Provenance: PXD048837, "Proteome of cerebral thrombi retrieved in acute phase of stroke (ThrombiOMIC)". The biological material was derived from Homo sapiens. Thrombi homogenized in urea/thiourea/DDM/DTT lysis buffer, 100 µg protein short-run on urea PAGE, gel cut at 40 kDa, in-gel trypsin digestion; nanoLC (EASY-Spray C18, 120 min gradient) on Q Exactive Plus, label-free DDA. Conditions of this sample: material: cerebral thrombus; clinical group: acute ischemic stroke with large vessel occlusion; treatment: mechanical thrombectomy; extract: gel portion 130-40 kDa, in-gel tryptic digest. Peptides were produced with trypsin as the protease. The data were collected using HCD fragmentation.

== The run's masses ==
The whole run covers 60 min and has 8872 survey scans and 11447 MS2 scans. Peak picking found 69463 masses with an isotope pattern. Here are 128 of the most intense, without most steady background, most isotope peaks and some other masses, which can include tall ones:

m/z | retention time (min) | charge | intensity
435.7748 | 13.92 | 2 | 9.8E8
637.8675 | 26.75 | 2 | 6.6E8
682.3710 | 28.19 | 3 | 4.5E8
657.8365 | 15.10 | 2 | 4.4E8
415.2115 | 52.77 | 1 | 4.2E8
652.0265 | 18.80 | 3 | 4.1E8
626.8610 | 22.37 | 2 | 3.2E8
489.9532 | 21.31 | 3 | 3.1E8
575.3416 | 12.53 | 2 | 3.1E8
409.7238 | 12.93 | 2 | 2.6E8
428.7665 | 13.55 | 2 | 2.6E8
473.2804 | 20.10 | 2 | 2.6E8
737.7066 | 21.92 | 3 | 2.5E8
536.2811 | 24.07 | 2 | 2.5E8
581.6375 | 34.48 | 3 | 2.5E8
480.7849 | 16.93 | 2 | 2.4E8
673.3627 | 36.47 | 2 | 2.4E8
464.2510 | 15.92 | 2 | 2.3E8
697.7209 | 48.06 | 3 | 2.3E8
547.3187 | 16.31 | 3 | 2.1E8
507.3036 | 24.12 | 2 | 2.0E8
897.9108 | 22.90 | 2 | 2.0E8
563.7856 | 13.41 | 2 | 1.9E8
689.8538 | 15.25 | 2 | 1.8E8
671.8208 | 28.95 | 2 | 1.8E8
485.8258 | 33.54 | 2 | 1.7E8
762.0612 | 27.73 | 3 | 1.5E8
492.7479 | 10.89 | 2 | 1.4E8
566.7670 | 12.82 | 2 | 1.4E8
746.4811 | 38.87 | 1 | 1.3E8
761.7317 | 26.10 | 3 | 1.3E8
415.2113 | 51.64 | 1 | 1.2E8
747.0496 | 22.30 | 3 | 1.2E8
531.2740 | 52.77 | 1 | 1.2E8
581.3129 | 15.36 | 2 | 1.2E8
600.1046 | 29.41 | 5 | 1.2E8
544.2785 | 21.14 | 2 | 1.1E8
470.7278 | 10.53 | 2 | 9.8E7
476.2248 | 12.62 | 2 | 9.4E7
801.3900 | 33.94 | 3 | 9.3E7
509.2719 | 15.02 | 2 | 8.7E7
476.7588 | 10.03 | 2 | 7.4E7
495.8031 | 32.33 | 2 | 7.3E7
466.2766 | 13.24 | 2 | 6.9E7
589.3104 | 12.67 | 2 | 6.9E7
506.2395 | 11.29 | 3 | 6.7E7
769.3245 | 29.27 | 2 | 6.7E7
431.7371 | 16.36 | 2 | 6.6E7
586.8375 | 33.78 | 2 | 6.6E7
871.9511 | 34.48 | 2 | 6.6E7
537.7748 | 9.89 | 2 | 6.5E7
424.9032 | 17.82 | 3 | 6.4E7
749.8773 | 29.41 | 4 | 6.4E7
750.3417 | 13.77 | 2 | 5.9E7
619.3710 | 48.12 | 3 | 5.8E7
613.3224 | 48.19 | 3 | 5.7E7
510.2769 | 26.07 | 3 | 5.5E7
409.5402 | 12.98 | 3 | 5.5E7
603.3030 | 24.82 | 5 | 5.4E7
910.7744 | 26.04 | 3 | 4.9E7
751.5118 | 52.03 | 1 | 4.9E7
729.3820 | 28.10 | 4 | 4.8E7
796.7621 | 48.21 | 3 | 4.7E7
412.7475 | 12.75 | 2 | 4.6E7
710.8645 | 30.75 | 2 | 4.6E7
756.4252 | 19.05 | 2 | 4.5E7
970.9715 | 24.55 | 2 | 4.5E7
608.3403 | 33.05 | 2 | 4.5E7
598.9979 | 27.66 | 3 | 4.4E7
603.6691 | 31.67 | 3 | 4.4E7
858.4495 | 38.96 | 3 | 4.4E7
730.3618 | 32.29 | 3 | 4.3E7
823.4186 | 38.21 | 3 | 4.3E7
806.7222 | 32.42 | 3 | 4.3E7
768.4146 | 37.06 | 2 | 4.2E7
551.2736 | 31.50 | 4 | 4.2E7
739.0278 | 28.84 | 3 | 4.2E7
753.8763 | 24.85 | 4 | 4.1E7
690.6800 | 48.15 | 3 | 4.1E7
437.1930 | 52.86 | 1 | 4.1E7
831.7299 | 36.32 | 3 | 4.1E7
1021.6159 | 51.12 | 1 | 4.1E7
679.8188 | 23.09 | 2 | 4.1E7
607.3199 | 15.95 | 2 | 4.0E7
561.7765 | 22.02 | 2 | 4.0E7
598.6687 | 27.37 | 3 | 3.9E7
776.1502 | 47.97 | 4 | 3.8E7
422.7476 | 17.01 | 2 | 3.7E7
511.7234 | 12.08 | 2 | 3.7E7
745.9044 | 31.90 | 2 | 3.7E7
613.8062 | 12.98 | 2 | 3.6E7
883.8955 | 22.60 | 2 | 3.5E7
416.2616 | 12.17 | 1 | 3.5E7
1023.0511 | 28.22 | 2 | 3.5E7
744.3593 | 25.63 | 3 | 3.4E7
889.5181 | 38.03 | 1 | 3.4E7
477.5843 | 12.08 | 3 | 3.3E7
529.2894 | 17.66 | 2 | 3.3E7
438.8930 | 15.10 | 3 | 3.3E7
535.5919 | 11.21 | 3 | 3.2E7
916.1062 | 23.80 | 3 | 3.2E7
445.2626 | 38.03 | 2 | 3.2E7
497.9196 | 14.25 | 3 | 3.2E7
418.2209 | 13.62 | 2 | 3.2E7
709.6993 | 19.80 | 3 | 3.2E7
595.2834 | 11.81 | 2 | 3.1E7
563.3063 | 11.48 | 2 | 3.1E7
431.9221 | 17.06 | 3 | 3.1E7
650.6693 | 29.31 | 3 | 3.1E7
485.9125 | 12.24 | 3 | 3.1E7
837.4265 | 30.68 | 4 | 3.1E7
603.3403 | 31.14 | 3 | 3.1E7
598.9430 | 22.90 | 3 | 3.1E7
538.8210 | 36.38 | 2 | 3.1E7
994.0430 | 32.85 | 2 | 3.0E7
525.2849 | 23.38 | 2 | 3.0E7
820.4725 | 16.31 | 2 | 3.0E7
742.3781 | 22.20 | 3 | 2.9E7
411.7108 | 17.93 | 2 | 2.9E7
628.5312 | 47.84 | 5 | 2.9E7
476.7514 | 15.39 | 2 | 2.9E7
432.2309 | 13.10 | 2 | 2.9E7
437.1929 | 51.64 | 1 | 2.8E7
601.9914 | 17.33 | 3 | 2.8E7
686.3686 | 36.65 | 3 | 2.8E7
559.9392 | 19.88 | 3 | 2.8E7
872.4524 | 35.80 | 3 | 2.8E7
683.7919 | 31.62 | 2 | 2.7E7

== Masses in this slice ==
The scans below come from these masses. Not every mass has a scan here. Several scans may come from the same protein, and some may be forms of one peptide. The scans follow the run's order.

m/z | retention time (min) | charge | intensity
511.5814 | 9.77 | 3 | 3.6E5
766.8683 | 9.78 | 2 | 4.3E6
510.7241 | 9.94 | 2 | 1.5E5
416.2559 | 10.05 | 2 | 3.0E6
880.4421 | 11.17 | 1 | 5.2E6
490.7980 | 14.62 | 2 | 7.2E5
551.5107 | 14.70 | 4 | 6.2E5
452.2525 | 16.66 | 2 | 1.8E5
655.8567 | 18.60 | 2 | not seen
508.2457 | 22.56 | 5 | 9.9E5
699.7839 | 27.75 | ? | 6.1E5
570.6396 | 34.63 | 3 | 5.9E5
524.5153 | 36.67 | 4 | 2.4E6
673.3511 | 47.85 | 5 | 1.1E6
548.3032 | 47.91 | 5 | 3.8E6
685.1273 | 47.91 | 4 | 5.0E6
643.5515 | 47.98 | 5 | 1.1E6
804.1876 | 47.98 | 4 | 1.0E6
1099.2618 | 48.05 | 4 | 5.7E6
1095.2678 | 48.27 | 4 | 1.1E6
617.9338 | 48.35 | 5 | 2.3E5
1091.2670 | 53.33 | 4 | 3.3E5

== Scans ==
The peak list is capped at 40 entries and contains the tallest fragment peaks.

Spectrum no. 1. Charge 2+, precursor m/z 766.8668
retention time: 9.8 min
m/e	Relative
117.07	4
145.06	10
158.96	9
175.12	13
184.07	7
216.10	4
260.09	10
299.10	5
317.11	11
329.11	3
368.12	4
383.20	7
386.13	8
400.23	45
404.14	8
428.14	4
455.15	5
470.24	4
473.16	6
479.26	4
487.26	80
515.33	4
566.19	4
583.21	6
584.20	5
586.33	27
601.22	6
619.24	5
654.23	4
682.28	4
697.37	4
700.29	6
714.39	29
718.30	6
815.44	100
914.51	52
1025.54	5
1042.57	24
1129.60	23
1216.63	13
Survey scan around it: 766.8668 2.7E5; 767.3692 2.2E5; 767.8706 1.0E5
Peaks accounted for: 175.12 -> y1 +R, 400.23 -> y3 +PQ, 487.26 -> y4 +S, 586.33 -> y5 +V, 714.39 -> y6 +Q, 815.44 -> y7 +T, 914.51 -> y8 +V, 1042.57 -> y9 +Q, 1129.60 -> y10 +S, 1216.63 -> y11 +S, 145.06 -> b2 +GS, 317.11 -> b4 +GD, 404.14 -> b5 +S, 619.24 -> b7 +SQ, 718.30 -> b8 +V, 383.20 -> y3-NH3, 470.24 -> y4-NH3, 697.37 -> y6-NH3, 1025.54 -> y9-NH3, 184.07 -> b3-H2O, 299.10 -> b4-H2O, 386.13 -> b5-H2O, 473.16 -> b6-H2O, 601.22 -> b7-H2O, 700.29 -> b8-H2O, 117.07 -> a2, 216.10 -> int(SQ), 260.09 -> int(SGD)
Assignment: GSGDSSQVTQVSPQR, confident
Source protein: Integrin beta-3 (ITGB3, P05106)

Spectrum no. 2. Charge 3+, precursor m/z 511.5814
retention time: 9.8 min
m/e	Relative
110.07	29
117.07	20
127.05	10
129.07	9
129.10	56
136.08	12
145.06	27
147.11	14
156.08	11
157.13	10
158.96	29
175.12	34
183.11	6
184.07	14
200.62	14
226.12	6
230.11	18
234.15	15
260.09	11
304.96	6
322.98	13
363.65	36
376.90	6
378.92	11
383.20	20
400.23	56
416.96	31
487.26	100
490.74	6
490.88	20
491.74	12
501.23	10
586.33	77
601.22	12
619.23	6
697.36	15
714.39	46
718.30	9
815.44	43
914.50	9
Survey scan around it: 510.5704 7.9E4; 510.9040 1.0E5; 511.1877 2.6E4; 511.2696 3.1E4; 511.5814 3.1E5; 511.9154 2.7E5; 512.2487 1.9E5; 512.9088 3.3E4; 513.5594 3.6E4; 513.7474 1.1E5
The same neutral mass as scan 1, at another charge and at about the same time. Shared peaks include scan 1's b7, b8, y1, y3, y4, y5, y6 and y7.
Peaks accounted for: 175.12 -> y1 +R, 400.23 -> y3 +PQ, 200.62 -> y3++, 487.26 -> y4 +S, 586.33 -> y5 +V, 714.39 -> y6 +Q, 815.44 -> y7 +T, 145.06 -> b2 +GS, 619.23 -> b7, 718.30 -> b8 +V, 383.20 -> y3-NH3, 697.36 -> y6-NH3, 127.05 -> b2-H2O, 184.07 -> b3-H2O, 601.22 -> b7-H2O, 117.07 -> a2, 226.12 -> int(PQ), 230.11 -> int(TQ), 260.09 -> int(SGD)
Assignment: GSGDSSQVTQVSPQR, confident
Source protein: Integrin beta-3 (ITGB3, P05106)

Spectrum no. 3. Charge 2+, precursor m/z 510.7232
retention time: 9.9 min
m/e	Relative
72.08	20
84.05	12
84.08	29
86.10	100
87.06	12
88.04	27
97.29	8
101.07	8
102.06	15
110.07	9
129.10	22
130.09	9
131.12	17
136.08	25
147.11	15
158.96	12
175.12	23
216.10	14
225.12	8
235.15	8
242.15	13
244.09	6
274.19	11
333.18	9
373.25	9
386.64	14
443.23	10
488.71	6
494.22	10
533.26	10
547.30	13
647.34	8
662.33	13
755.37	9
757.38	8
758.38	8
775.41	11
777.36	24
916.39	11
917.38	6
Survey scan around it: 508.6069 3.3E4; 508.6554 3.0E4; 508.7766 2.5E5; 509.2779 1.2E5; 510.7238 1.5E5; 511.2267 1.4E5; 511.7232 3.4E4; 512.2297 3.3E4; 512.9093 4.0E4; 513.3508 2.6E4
Peaks accounted for: 175.12 -> y1 +R, 274.19 -> y2 +V, 373.25 -> y3 +V, 547.30 -> y4 +C[Propionamide], 662.33 -> y5 +D, 777.36 -> y6 +D, 244.09 -> b2 +NE, 87.06 -> a1, 216.10 -> a2, 72.08 -> immonium V, 84.05 -> immonium E-H2O, 88.04 -> immonium D, 102.06 -> immonium E
Assignment: NEDDC[Propionamide]VVR, confident
Source protein: Integrin beta-3 (ITGB3, P05106)

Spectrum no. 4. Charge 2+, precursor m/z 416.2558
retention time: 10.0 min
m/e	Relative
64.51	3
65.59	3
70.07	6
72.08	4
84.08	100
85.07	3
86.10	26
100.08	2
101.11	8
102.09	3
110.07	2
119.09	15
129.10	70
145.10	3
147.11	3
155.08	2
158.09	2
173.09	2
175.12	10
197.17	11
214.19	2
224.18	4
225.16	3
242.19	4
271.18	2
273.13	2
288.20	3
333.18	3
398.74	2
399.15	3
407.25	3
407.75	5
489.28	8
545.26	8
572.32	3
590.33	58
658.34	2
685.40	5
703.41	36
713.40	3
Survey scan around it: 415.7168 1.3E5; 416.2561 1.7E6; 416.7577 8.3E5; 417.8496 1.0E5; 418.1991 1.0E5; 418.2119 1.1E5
Peaks accounted for: 175.12 -> y1 +R, 288.20 -> y2 +L, 489.28 -> y4 +SN, 590.33 -> y5 +T, 703.41 -> y6 +L, 242.19 -> b2 +KL, 158.09 -> y1-NH3, 271.18 -> y2-NH3, 572.32 -> y5-H2O, 685.40 -> y6-H2O, 224.18 -> b2-H2O, 225.16 -> b2-NH3, 101.11 -> a1, 214.19 -> a2, 407.25 -> p-H2O++, 407.75 -> p-NH3++, 84.08 -> immonium K-NH3, 86.10 -> immonium L/I
Assignment: KLTSNLR, confident
Source protein: Integrin beta-3 (ITGB3, P05106) (or a close relative)

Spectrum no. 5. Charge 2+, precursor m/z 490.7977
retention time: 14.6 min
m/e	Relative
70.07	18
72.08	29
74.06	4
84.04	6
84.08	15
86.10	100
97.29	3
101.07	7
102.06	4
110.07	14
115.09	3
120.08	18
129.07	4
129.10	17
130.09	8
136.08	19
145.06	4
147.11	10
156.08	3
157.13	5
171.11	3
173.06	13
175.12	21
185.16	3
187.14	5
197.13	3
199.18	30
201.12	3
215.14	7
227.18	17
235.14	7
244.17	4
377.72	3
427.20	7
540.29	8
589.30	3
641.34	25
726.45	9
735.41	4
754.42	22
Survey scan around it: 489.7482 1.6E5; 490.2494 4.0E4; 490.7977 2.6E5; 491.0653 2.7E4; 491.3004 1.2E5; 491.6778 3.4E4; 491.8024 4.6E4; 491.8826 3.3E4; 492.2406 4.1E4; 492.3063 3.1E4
Peaks accounted for: 175.12 -> y1 +R, 427.20 -> y3 +HD, 540.29 -> y4 +I, 641.34 -> y5 +T, 754.42 -> y6 +I, 377.72 -> y6++, 227.18 -> b2 +LL, 199.18 -> a2, 187.14 -> int(IT-CO), 197.13 -> int(IT-H2O), 215.14 -> int(IT), 74.06 -> immonium T, 86.10 -> immonium L/I, 110.07 -> immonium H
Assignment: LLITIHDR, confident
Source protein: Integrin beta-3 (ITGB3, P05106)

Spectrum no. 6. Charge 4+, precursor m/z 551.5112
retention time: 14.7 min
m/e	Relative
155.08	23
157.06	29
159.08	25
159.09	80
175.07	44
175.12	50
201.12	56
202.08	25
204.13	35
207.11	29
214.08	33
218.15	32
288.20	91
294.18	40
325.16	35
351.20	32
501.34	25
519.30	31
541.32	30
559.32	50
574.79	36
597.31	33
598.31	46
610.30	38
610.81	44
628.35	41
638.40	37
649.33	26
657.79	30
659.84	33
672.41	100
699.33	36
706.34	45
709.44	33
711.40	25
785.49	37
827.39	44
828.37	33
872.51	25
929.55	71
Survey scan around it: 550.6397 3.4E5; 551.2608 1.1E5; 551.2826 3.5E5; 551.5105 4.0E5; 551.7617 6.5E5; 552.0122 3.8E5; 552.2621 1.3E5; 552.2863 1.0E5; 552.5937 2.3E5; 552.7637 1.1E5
Peaks accounted for: 294.18 -> y2 +FK, 325.16 -> y5++ +PEE, 706.34 -> y6 +G, 159.08 -> b2 +AS
Assignment: ASFNHFDKDHGGALGPEEFK, possible
Source protein: Alpha-actinin-4 (ACTN4, O43707), if the peptide is right
Probably co-isolated: SSGSLLNNAIK (2+), giving 175.07 -> b2, 559.32 -> y5, 672.41 -> y6, 785.49 -> y7, 872.51 -> y8

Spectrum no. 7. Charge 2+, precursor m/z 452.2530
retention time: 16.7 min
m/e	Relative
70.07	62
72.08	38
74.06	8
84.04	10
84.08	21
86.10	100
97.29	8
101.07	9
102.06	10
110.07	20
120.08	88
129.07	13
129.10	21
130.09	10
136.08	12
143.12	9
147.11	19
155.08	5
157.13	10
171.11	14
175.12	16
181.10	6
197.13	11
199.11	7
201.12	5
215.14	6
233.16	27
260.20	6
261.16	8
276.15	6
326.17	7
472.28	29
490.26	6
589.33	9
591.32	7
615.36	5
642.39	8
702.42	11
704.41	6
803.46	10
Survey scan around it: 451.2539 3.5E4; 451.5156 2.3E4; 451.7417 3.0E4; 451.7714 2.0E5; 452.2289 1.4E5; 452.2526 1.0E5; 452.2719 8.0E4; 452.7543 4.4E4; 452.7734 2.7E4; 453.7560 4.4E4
Peaks accounted for: 147.11 -> y1 +K, 260.20 -> y2 +L, 591.32 -> y5 +EMA, 704.41 -> y6 +L, 129.07 -> b2 +AG, 129.10 -> y1-H2O, 130.09 -> y1-NH3, 101.07 -> a2, 84.04 -> immonium E-H2O, 84.08 -> immonium K-NH3, 86.10 -> immonium L/I, 102.06 -> immonium E
Assignment: AGALEMALK, confident
Source protein: Polyunsaturated fatty acid lipoxygenase ALOX12 (ALOX12, P18054)

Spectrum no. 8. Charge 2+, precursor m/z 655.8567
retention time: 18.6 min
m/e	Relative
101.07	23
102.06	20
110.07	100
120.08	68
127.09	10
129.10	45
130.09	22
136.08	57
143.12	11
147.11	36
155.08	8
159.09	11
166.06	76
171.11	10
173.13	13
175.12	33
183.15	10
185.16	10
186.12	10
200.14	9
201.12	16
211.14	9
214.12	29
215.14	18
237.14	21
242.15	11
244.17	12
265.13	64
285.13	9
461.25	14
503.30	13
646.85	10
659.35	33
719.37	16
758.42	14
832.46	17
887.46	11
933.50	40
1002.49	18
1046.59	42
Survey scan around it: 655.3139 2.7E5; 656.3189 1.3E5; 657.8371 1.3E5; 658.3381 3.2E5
Peaks accounted for: 175.12 -> y1 +R, 503.30 -> y4 +QVT, 719.37 -> y6 +TD, 832.46 -> y7 +L, 933.50 -> y8 +T, 1046.59 -> y9 +L, 166.06 -> b1 +[Formyl]-H, 265.13 -> b2 +V, 461.25 -> b4-H2O, 237.14 -> a2, 646.85 -> p-H2O++, 173.13 -> int(VT-CO), 201.12 -> int(VT), 215.14 -> int(LT), 101.07 -> immonium Q, 110.07 -> immonium H
Assignment: [Formyl]-HVLTLTDQVTR, probable
Source protein: Integrin beta-3 (ITGB3, P05106)

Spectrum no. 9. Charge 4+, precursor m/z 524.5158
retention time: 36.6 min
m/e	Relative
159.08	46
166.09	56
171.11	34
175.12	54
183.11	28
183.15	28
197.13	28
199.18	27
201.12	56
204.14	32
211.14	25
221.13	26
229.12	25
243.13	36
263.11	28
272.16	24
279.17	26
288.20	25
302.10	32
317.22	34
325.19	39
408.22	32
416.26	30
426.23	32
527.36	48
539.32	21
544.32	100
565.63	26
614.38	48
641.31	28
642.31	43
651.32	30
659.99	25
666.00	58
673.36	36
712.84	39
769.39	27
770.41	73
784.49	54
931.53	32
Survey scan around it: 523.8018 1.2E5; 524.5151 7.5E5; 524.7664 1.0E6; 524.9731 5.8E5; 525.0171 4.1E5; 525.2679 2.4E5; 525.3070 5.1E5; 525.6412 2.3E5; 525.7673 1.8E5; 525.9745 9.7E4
Peaks accounted for: nothing assigned
Assignment: not identified
Part of the spectrum fits: SALASVIM[Oxidation]GLSPILGK (3+), giving 159.08 -> b2, 204.14 -> y2, 272.16 -> b3, 317.22 -> y3, 527.36 -> y5, 614.38 -> y6, 784.49 -> y8, 931.53 -> y9

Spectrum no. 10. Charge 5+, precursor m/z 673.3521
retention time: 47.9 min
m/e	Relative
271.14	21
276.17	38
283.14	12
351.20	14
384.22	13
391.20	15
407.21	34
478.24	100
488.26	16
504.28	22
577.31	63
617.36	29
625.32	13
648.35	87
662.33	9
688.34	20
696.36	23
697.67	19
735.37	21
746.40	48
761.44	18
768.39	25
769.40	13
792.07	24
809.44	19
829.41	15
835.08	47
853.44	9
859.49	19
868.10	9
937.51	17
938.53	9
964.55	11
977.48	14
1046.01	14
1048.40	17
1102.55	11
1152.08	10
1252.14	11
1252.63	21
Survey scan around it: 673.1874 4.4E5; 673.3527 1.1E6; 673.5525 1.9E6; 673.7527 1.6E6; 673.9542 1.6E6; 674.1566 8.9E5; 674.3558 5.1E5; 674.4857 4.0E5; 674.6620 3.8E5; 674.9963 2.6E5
Peaks accounted for: 407.21 -> y3 +TMR, 478.24 -> y4 +A, 577.31 -> y5 +V, 648.35 -> y6 +A, 761.44 -> y7 +I, 977.48 -> b16++, 1046.01 -> b17++ +H, 697.67 -> b17+++, 1102.55 -> b18++ +L, 735.37 -> b18+++, 1152.08 -> b19++ +V, 768.39 -> b19+++, 792.07 -> b20+++ +A, 835.08 -> b21+++ +E, 868.10 -> b22+++ +V
Assignment: NSDFQLHEIQYHLLNTHLVAEVIAVATMR, probable
Source protein: Polyunsaturated fatty acid lipoxygenase ALOX12 (ALOX12, P18054)
Probably co-isolated: DGLNEM[Oxidation]WADLLELIDTR (3+), giving 276.17 -> y2, 391.20 -> y3, 504.28 -> y4, 617.36 -> y5, 746.40 -> y6, 859.49 -> y7

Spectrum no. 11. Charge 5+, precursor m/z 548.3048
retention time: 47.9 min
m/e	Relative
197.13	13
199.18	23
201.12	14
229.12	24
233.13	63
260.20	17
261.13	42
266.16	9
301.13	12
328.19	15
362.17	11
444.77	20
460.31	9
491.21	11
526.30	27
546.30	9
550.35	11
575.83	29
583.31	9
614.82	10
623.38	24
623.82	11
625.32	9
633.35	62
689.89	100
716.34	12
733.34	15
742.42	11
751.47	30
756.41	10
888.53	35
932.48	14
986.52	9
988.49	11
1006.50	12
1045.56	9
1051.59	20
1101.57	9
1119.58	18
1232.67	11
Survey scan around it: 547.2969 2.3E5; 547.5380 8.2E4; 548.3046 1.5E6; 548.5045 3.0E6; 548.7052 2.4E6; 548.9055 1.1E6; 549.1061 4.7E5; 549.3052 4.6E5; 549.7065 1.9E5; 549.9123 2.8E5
Peaks accounted for: 260.20 -> y2 +IK, 460.31 -> y4 +SL, 623.38 -> y5 +Y, 751.47 -> y6 +K, 888.53 -> y7 +H, 444.77 -> y7++, 1051.59 -> y8 +Y, 526.30 -> y8++, 575.83 -> y9++ +V, 633.35 -> y10++ +D, 689.89 -> y11++ +I, 261.13 -> b2 +M[Oxidation]L, 362.17 -> b3 +T, 491.21 -> b4 +E, 733.34 -> b6 +LE, 932.48 -> b8 +KA, 1045.56 -> b9 +L, 623.82 -> b11++ +NS, 197.13 -> b2-CH4SO, 614.82 -> b11-H2O++, 233.13 -> a2, 201.12 -> int(SI), 229.12 -> int(ID), 266.16 -> int(HK), 301.13 -> int(YH), 328.19 -> int(IDV)
Assignment: M[Oxidation]LTELEKALNSIIDVYHKYSLIK, confident
Source protein: Protein S100-A8 (S100A8, P05109)

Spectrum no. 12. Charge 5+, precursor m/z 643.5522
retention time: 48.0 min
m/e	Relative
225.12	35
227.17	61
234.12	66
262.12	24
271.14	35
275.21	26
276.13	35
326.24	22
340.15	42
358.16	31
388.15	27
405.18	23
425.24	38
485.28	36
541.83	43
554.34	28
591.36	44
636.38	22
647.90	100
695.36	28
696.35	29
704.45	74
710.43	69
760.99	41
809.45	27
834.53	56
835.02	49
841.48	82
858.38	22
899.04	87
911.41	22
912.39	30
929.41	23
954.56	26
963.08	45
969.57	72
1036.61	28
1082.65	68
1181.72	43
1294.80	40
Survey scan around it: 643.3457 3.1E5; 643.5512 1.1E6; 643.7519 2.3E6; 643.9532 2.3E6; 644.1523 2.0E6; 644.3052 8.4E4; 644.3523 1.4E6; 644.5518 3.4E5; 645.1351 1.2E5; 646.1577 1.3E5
Peaks accounted for: 275.21 -> y2 +KK, 554.34 -> y5 +AAH, 710.43 -> y7 +GV, 969.57 -> y9 +KM, 485.28 -> y9++, 1082.65 -> y10 +I, 541.83 -> y10++, 1181.72 -> y11 +V, 591.36 -> y11++, 1294.80 -> y12 +L, 647.90 -> y12++, 704.45 -> y13++ +I, 760.99 -> y14++ +L, 834.53 -> y15++ +F, 899.04 -> y16++ +E, 963.08 -> y17++ +Q, 1036.61 -> y18++ +F, 358.16 -> b3 +ELD, 858.38 -> b8, 929.41 -> b9 +A, 636.38 -> y6-NH3, 954.56 -> y17-NH3++, 225.12 -> b2-H2O, 340.15 -> b3-H2O, 911.41 -> b9-H2O, 912.39 -> b9-NH3, 227.17 -> int(LI), 234.12 -> int(NF-CO), 262.12 -> int(NF), 276.13 -> int(FQ), 326.24 -> int(ILV), 388.15 -> int(NTDG), 405.18 -> int(FQE)
Assignment: ELDINTDGAVNFQEFLILVIKMGVAAHKK, confident
Source protein: Protein S100-A8 (S100A8, P05109)

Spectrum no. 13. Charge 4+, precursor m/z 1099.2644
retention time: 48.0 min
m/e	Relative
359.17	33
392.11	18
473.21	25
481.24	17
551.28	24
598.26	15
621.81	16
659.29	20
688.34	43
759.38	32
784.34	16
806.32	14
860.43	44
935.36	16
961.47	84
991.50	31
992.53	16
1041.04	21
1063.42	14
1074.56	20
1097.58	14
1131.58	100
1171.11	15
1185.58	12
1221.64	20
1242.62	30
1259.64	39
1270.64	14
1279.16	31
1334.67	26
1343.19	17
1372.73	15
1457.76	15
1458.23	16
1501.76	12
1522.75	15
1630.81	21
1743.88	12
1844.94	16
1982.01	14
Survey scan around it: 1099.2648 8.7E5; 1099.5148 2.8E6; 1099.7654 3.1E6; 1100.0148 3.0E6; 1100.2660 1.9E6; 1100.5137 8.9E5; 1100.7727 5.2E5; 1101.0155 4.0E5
Peaks accounted for: 551.28 -> y4, 688.34 -> y5 +H, 759.38 -> y6 +A, 860.43 -> y7 +T, 961.47 -> y8 +T, 481.24 -> y8++, 1074.56 -> y9 +L, 1131.58 -> y10 +G, 1259.64 -> y11 +Q, 1372.73 -> y12 +I, 1501.76 -> y13 +E, 1630.81 -> y14 +E, 1743.88 -> y15 +I, 1844.94 -> y16 +T, 1982.01 -> y17 +H, 991.50 -> y17++, 1041.04 -> y18++ +V, 1097.58 -> y19++ +I, 1171.11 -> y20++ +F, 1221.64 -> y21++ +T, 1279.16 -> y22++ +D, 1343.19 -> y23++ +Q, 1242.62 -> y11-NH3, 621.81 -> y11-NH3++, 1270.64 -> y22-NH3++, 1334.67 -> y23-NH3++, 598.26 -> b6-NH3, 784.34 -> b7-NH3, 359.17 -> int(PFN), 392.11 -> int(M[Oxidation]ED), 473.21 -> int(PFNN), 659.29 -> int(PFNNW), 806.32 -> int(PFNNWM[Oxidation])
Assignment: AAPFNNWM[Oxidation]EGAM[Oxidation]EDLQDTFIVHTIEEIQGLTTAHEQFK, confident
Source protein: Alpha-actinin-1 (ACTN1, P12814)

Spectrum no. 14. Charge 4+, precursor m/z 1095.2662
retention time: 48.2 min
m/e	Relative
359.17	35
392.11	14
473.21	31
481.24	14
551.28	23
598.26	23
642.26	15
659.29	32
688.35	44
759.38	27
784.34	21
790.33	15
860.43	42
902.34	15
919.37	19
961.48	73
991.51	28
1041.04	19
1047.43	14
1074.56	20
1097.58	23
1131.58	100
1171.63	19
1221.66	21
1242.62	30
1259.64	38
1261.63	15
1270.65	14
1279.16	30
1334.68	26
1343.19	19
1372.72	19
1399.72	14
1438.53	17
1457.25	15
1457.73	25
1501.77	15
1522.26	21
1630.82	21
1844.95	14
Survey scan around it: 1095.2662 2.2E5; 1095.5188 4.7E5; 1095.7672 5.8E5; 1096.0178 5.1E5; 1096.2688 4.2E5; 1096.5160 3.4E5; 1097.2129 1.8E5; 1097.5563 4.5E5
Compared with scan 13, the neutral mass is about 15.99 Da lighter. Recurring here: scan 13's y13, y14, y16, y17++, y18++, y19++, y22++ and y23++.
Peaks accounted for: 551.28 -> y4, 688.35 -> y5 +H, 759.38 -> y6 +A, 860.43 -> y7 +T, 961.48 -> y8 +T, 481.24 -> y8++, 1074.56 -> y9 +L, 1131.58 -> y10 +G, 1259.64 -> y11 +Q, 1372.72 -> y12 +I, 1501.77 -> y13 +E, 1630.82 -> y14 +E, 1844.95 -> y16 +TI, 991.51 -> y17++ +H, 1041.04 -> y18++ +V, 1097.58 -> y19++ +I, 1279.16 -> y22++ +DTF, 1343.19 -> y23++ +Q, 1399.72 -> y24++ +L, 1457.25 -> y25++ +D, 1242.62 -> y11-NH3, 1270.65 -> y22-NH3++, 1334.68 -> y23-NH3++, 598.26 -> b6-NH3, 784.34 -> b7-NH3, 359.17 -> int(PFN), 392.11 -> int(M[Oxidation]ED), 473.21 -> int(PFNN), 659.29 -> int(PFNNW), 790.33 -> int(PFNNWM)
Assignment: AAPFNNWMEGAM[Oxidation]EDLQDTFIVHTIEEIQGLTTAHEQFK, possible; alternatively AAPFNNWM[Oxidation]EGAMEDLQDTFIVHTIEEIQGLTTAHEQFK, possible
Too few site-determining ions to place the modification firmly.
Source protein: Alpha-actinin-1 (ACTN1, P12814)

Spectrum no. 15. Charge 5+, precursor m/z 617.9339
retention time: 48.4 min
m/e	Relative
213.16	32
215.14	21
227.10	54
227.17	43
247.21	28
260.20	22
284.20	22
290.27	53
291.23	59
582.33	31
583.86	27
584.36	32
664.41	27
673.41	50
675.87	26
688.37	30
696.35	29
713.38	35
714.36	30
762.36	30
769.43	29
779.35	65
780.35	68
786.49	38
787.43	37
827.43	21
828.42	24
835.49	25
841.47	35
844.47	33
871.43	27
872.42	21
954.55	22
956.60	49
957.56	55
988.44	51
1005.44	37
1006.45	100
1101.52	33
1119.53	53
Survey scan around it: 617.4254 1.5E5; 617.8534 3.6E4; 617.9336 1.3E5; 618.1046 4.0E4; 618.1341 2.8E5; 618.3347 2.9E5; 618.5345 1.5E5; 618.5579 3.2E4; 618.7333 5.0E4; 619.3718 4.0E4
Against scan 12, the neutral mass is about 128.09 Da lighter. Moved by the same mass, divided by the ion's charge: that scan's y7 to 582.33 (y6 here), y9 to 841.47 (y8 here), y10 to 954.55 (y9 here), y12++ to 583.86 (y11++ here).
Peaks accounted for: 582.33 -> y6, 713.38 -> y7 +M, 841.47 -> y8 +K, 954.55 -> y9 +I, 583.86 -> y11++ +LV, 696.35 -> y7-NH3, 215.14 -> a2, 584.36 -> y11++ 13C
Assignment: ELDINTDGAVNFQEFLILVIKMGVAAHK, possible
Source protein: Protein S100-A8 (S100A8, P05109), if the peptide is right

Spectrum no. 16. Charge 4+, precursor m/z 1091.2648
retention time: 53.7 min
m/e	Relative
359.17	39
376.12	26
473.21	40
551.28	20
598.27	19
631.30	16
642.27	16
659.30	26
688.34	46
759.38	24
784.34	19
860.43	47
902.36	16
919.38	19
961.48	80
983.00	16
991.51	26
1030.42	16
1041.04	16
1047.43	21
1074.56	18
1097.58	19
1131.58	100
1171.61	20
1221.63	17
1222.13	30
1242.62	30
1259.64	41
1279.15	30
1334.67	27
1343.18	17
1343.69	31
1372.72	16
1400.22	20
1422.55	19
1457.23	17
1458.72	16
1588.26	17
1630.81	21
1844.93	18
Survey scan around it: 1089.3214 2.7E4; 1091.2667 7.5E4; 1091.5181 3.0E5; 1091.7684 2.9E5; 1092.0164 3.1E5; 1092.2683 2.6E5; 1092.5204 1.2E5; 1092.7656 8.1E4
Compared with scan 13, the neutral mass is about 32.00 Da lighter. Recurring here: that scan's y14, y16, y17++, y18++, y19++, y21++, y22++ and y23++.
Peaks accounted for: 551.28 -> y4, 688.34 -> y5 +H, 759.38 -> y6 +A, 860.43 -> y7 +T, 961.48 -> y8 +T, 1074.56 -> y9 +L, 1131.58 -> y10 +G, 1259.64 -> y11 +Q, 1372.72 -> y12 +I, 1630.81 -> y14 +EE, 1844.93 -> y16 +TI, 991.51 -> y17++ +H, 1041.04 -> y18++ +V, 1097.58 -> y19++ +I, 1221.63 -> y21++ +TF, 1279.15 -> y22++ +D, 1343.18 -> y23++ +Q, 1457.23 -> y25++ +DL, 1242.62 -> y11-NH3, 983.00 -> y17-NH3++, 1334.67 -> y23-NH3++, 598.27 -> b6-NH3, 784.34 -> b7-NH3, 359.17 -> int(PFN), 376.12 -> int(MED), 473.21 -> int(PFNN), 659.30 -> int(PFNNW), 1222.13 -> y21++ 13C, 1343.69 -> y23++ 13C
Assignment: AAPFNNWMEGAMEDLQDTFIVHTIEEIQGLTTAHEQFK, probable
Source protein: Alpha-actinin-1 (ACTN1, P12814)

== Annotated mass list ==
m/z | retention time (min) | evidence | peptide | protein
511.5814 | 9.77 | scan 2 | GSGDSSQVTQVSPQR | ITGB3
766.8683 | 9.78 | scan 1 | GSGDSSQVTQVSPQR | ITGB3
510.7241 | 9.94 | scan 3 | NEDDC[Propionamide]VVR | ITGB3
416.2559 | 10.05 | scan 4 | KLTSNLR | ITGB3 (or a close relative)
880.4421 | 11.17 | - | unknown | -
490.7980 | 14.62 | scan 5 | LLITIHDR | ITGB3
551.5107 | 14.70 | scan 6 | ASFNHFDKDHGGALGPEEFK (uncertain) | ACTN4, if the peptide is right
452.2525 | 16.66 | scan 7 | AGALEMALK | ALOX12
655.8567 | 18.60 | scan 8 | [Formyl]-HVLTLTDQVTR | ITGB3
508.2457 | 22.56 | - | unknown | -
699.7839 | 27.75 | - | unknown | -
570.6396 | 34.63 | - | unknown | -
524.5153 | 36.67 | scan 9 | unknown | -
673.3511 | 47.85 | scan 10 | NSDFQLHEIQYHLLNTHLVAEVIAVATMR | ALOX12
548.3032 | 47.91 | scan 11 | M[Oxidation]LTELEKALNSIIDVYHKYSLIK | S100A8
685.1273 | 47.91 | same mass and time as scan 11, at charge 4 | M[Oxidation]LTELEKALNSIIDVYHKYSLIK | S100A8
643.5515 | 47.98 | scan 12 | ELDINTDGAVNFQEFLILVIKMGVAAHKK | S100A8
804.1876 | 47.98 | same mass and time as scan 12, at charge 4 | ELDINTDGAVNFQEFLILVIKMGVAAHKK | S100A8
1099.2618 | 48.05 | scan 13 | AAPFNNWM[Oxidation]EGAM[Oxidation]EDLQDTFIVHTIEEIQGLTTAHEQFK | ACTN1
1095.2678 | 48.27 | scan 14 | AAPFNNWMEGAM[Oxidation]EDLQDTFIVHTIEEIQGLTTAHEQFK (site uncertain) | ACTN1
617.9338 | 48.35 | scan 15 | ELDINTDGAVNFQEFLILVIKMGVAAHK (uncertain) | S100A8, if the peptide is right
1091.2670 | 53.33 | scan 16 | AAPFNNWMEGAMEDLQDTFIVHTIEEIQGLTTAHEQFK | ACTN1

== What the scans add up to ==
- Scans 1, 2, 3, 4, 5 and 8: 5 peptides of Integrin beta-3 (ITGB3, P05106). These scans cover residues 99-113, 170-176, 218-228, 685-692 and 743-750 of its 788 residues. 1 of the peptides could also come from a close relative.
- Scans 7 and 10: 2 peptides of Polyunsaturated fatty acid lipoxygenase ALOX12 (ALOX12, P18054). These scans cover residues 180-188 and 349-377 of its 663 residues.
- Scans 11 and 12: 2 peptides of Protein S100-A8 (S100A8, P05109). These scans cover residues 1-23 and 57-85 of its 93 residues. Scan 15 may belong here too.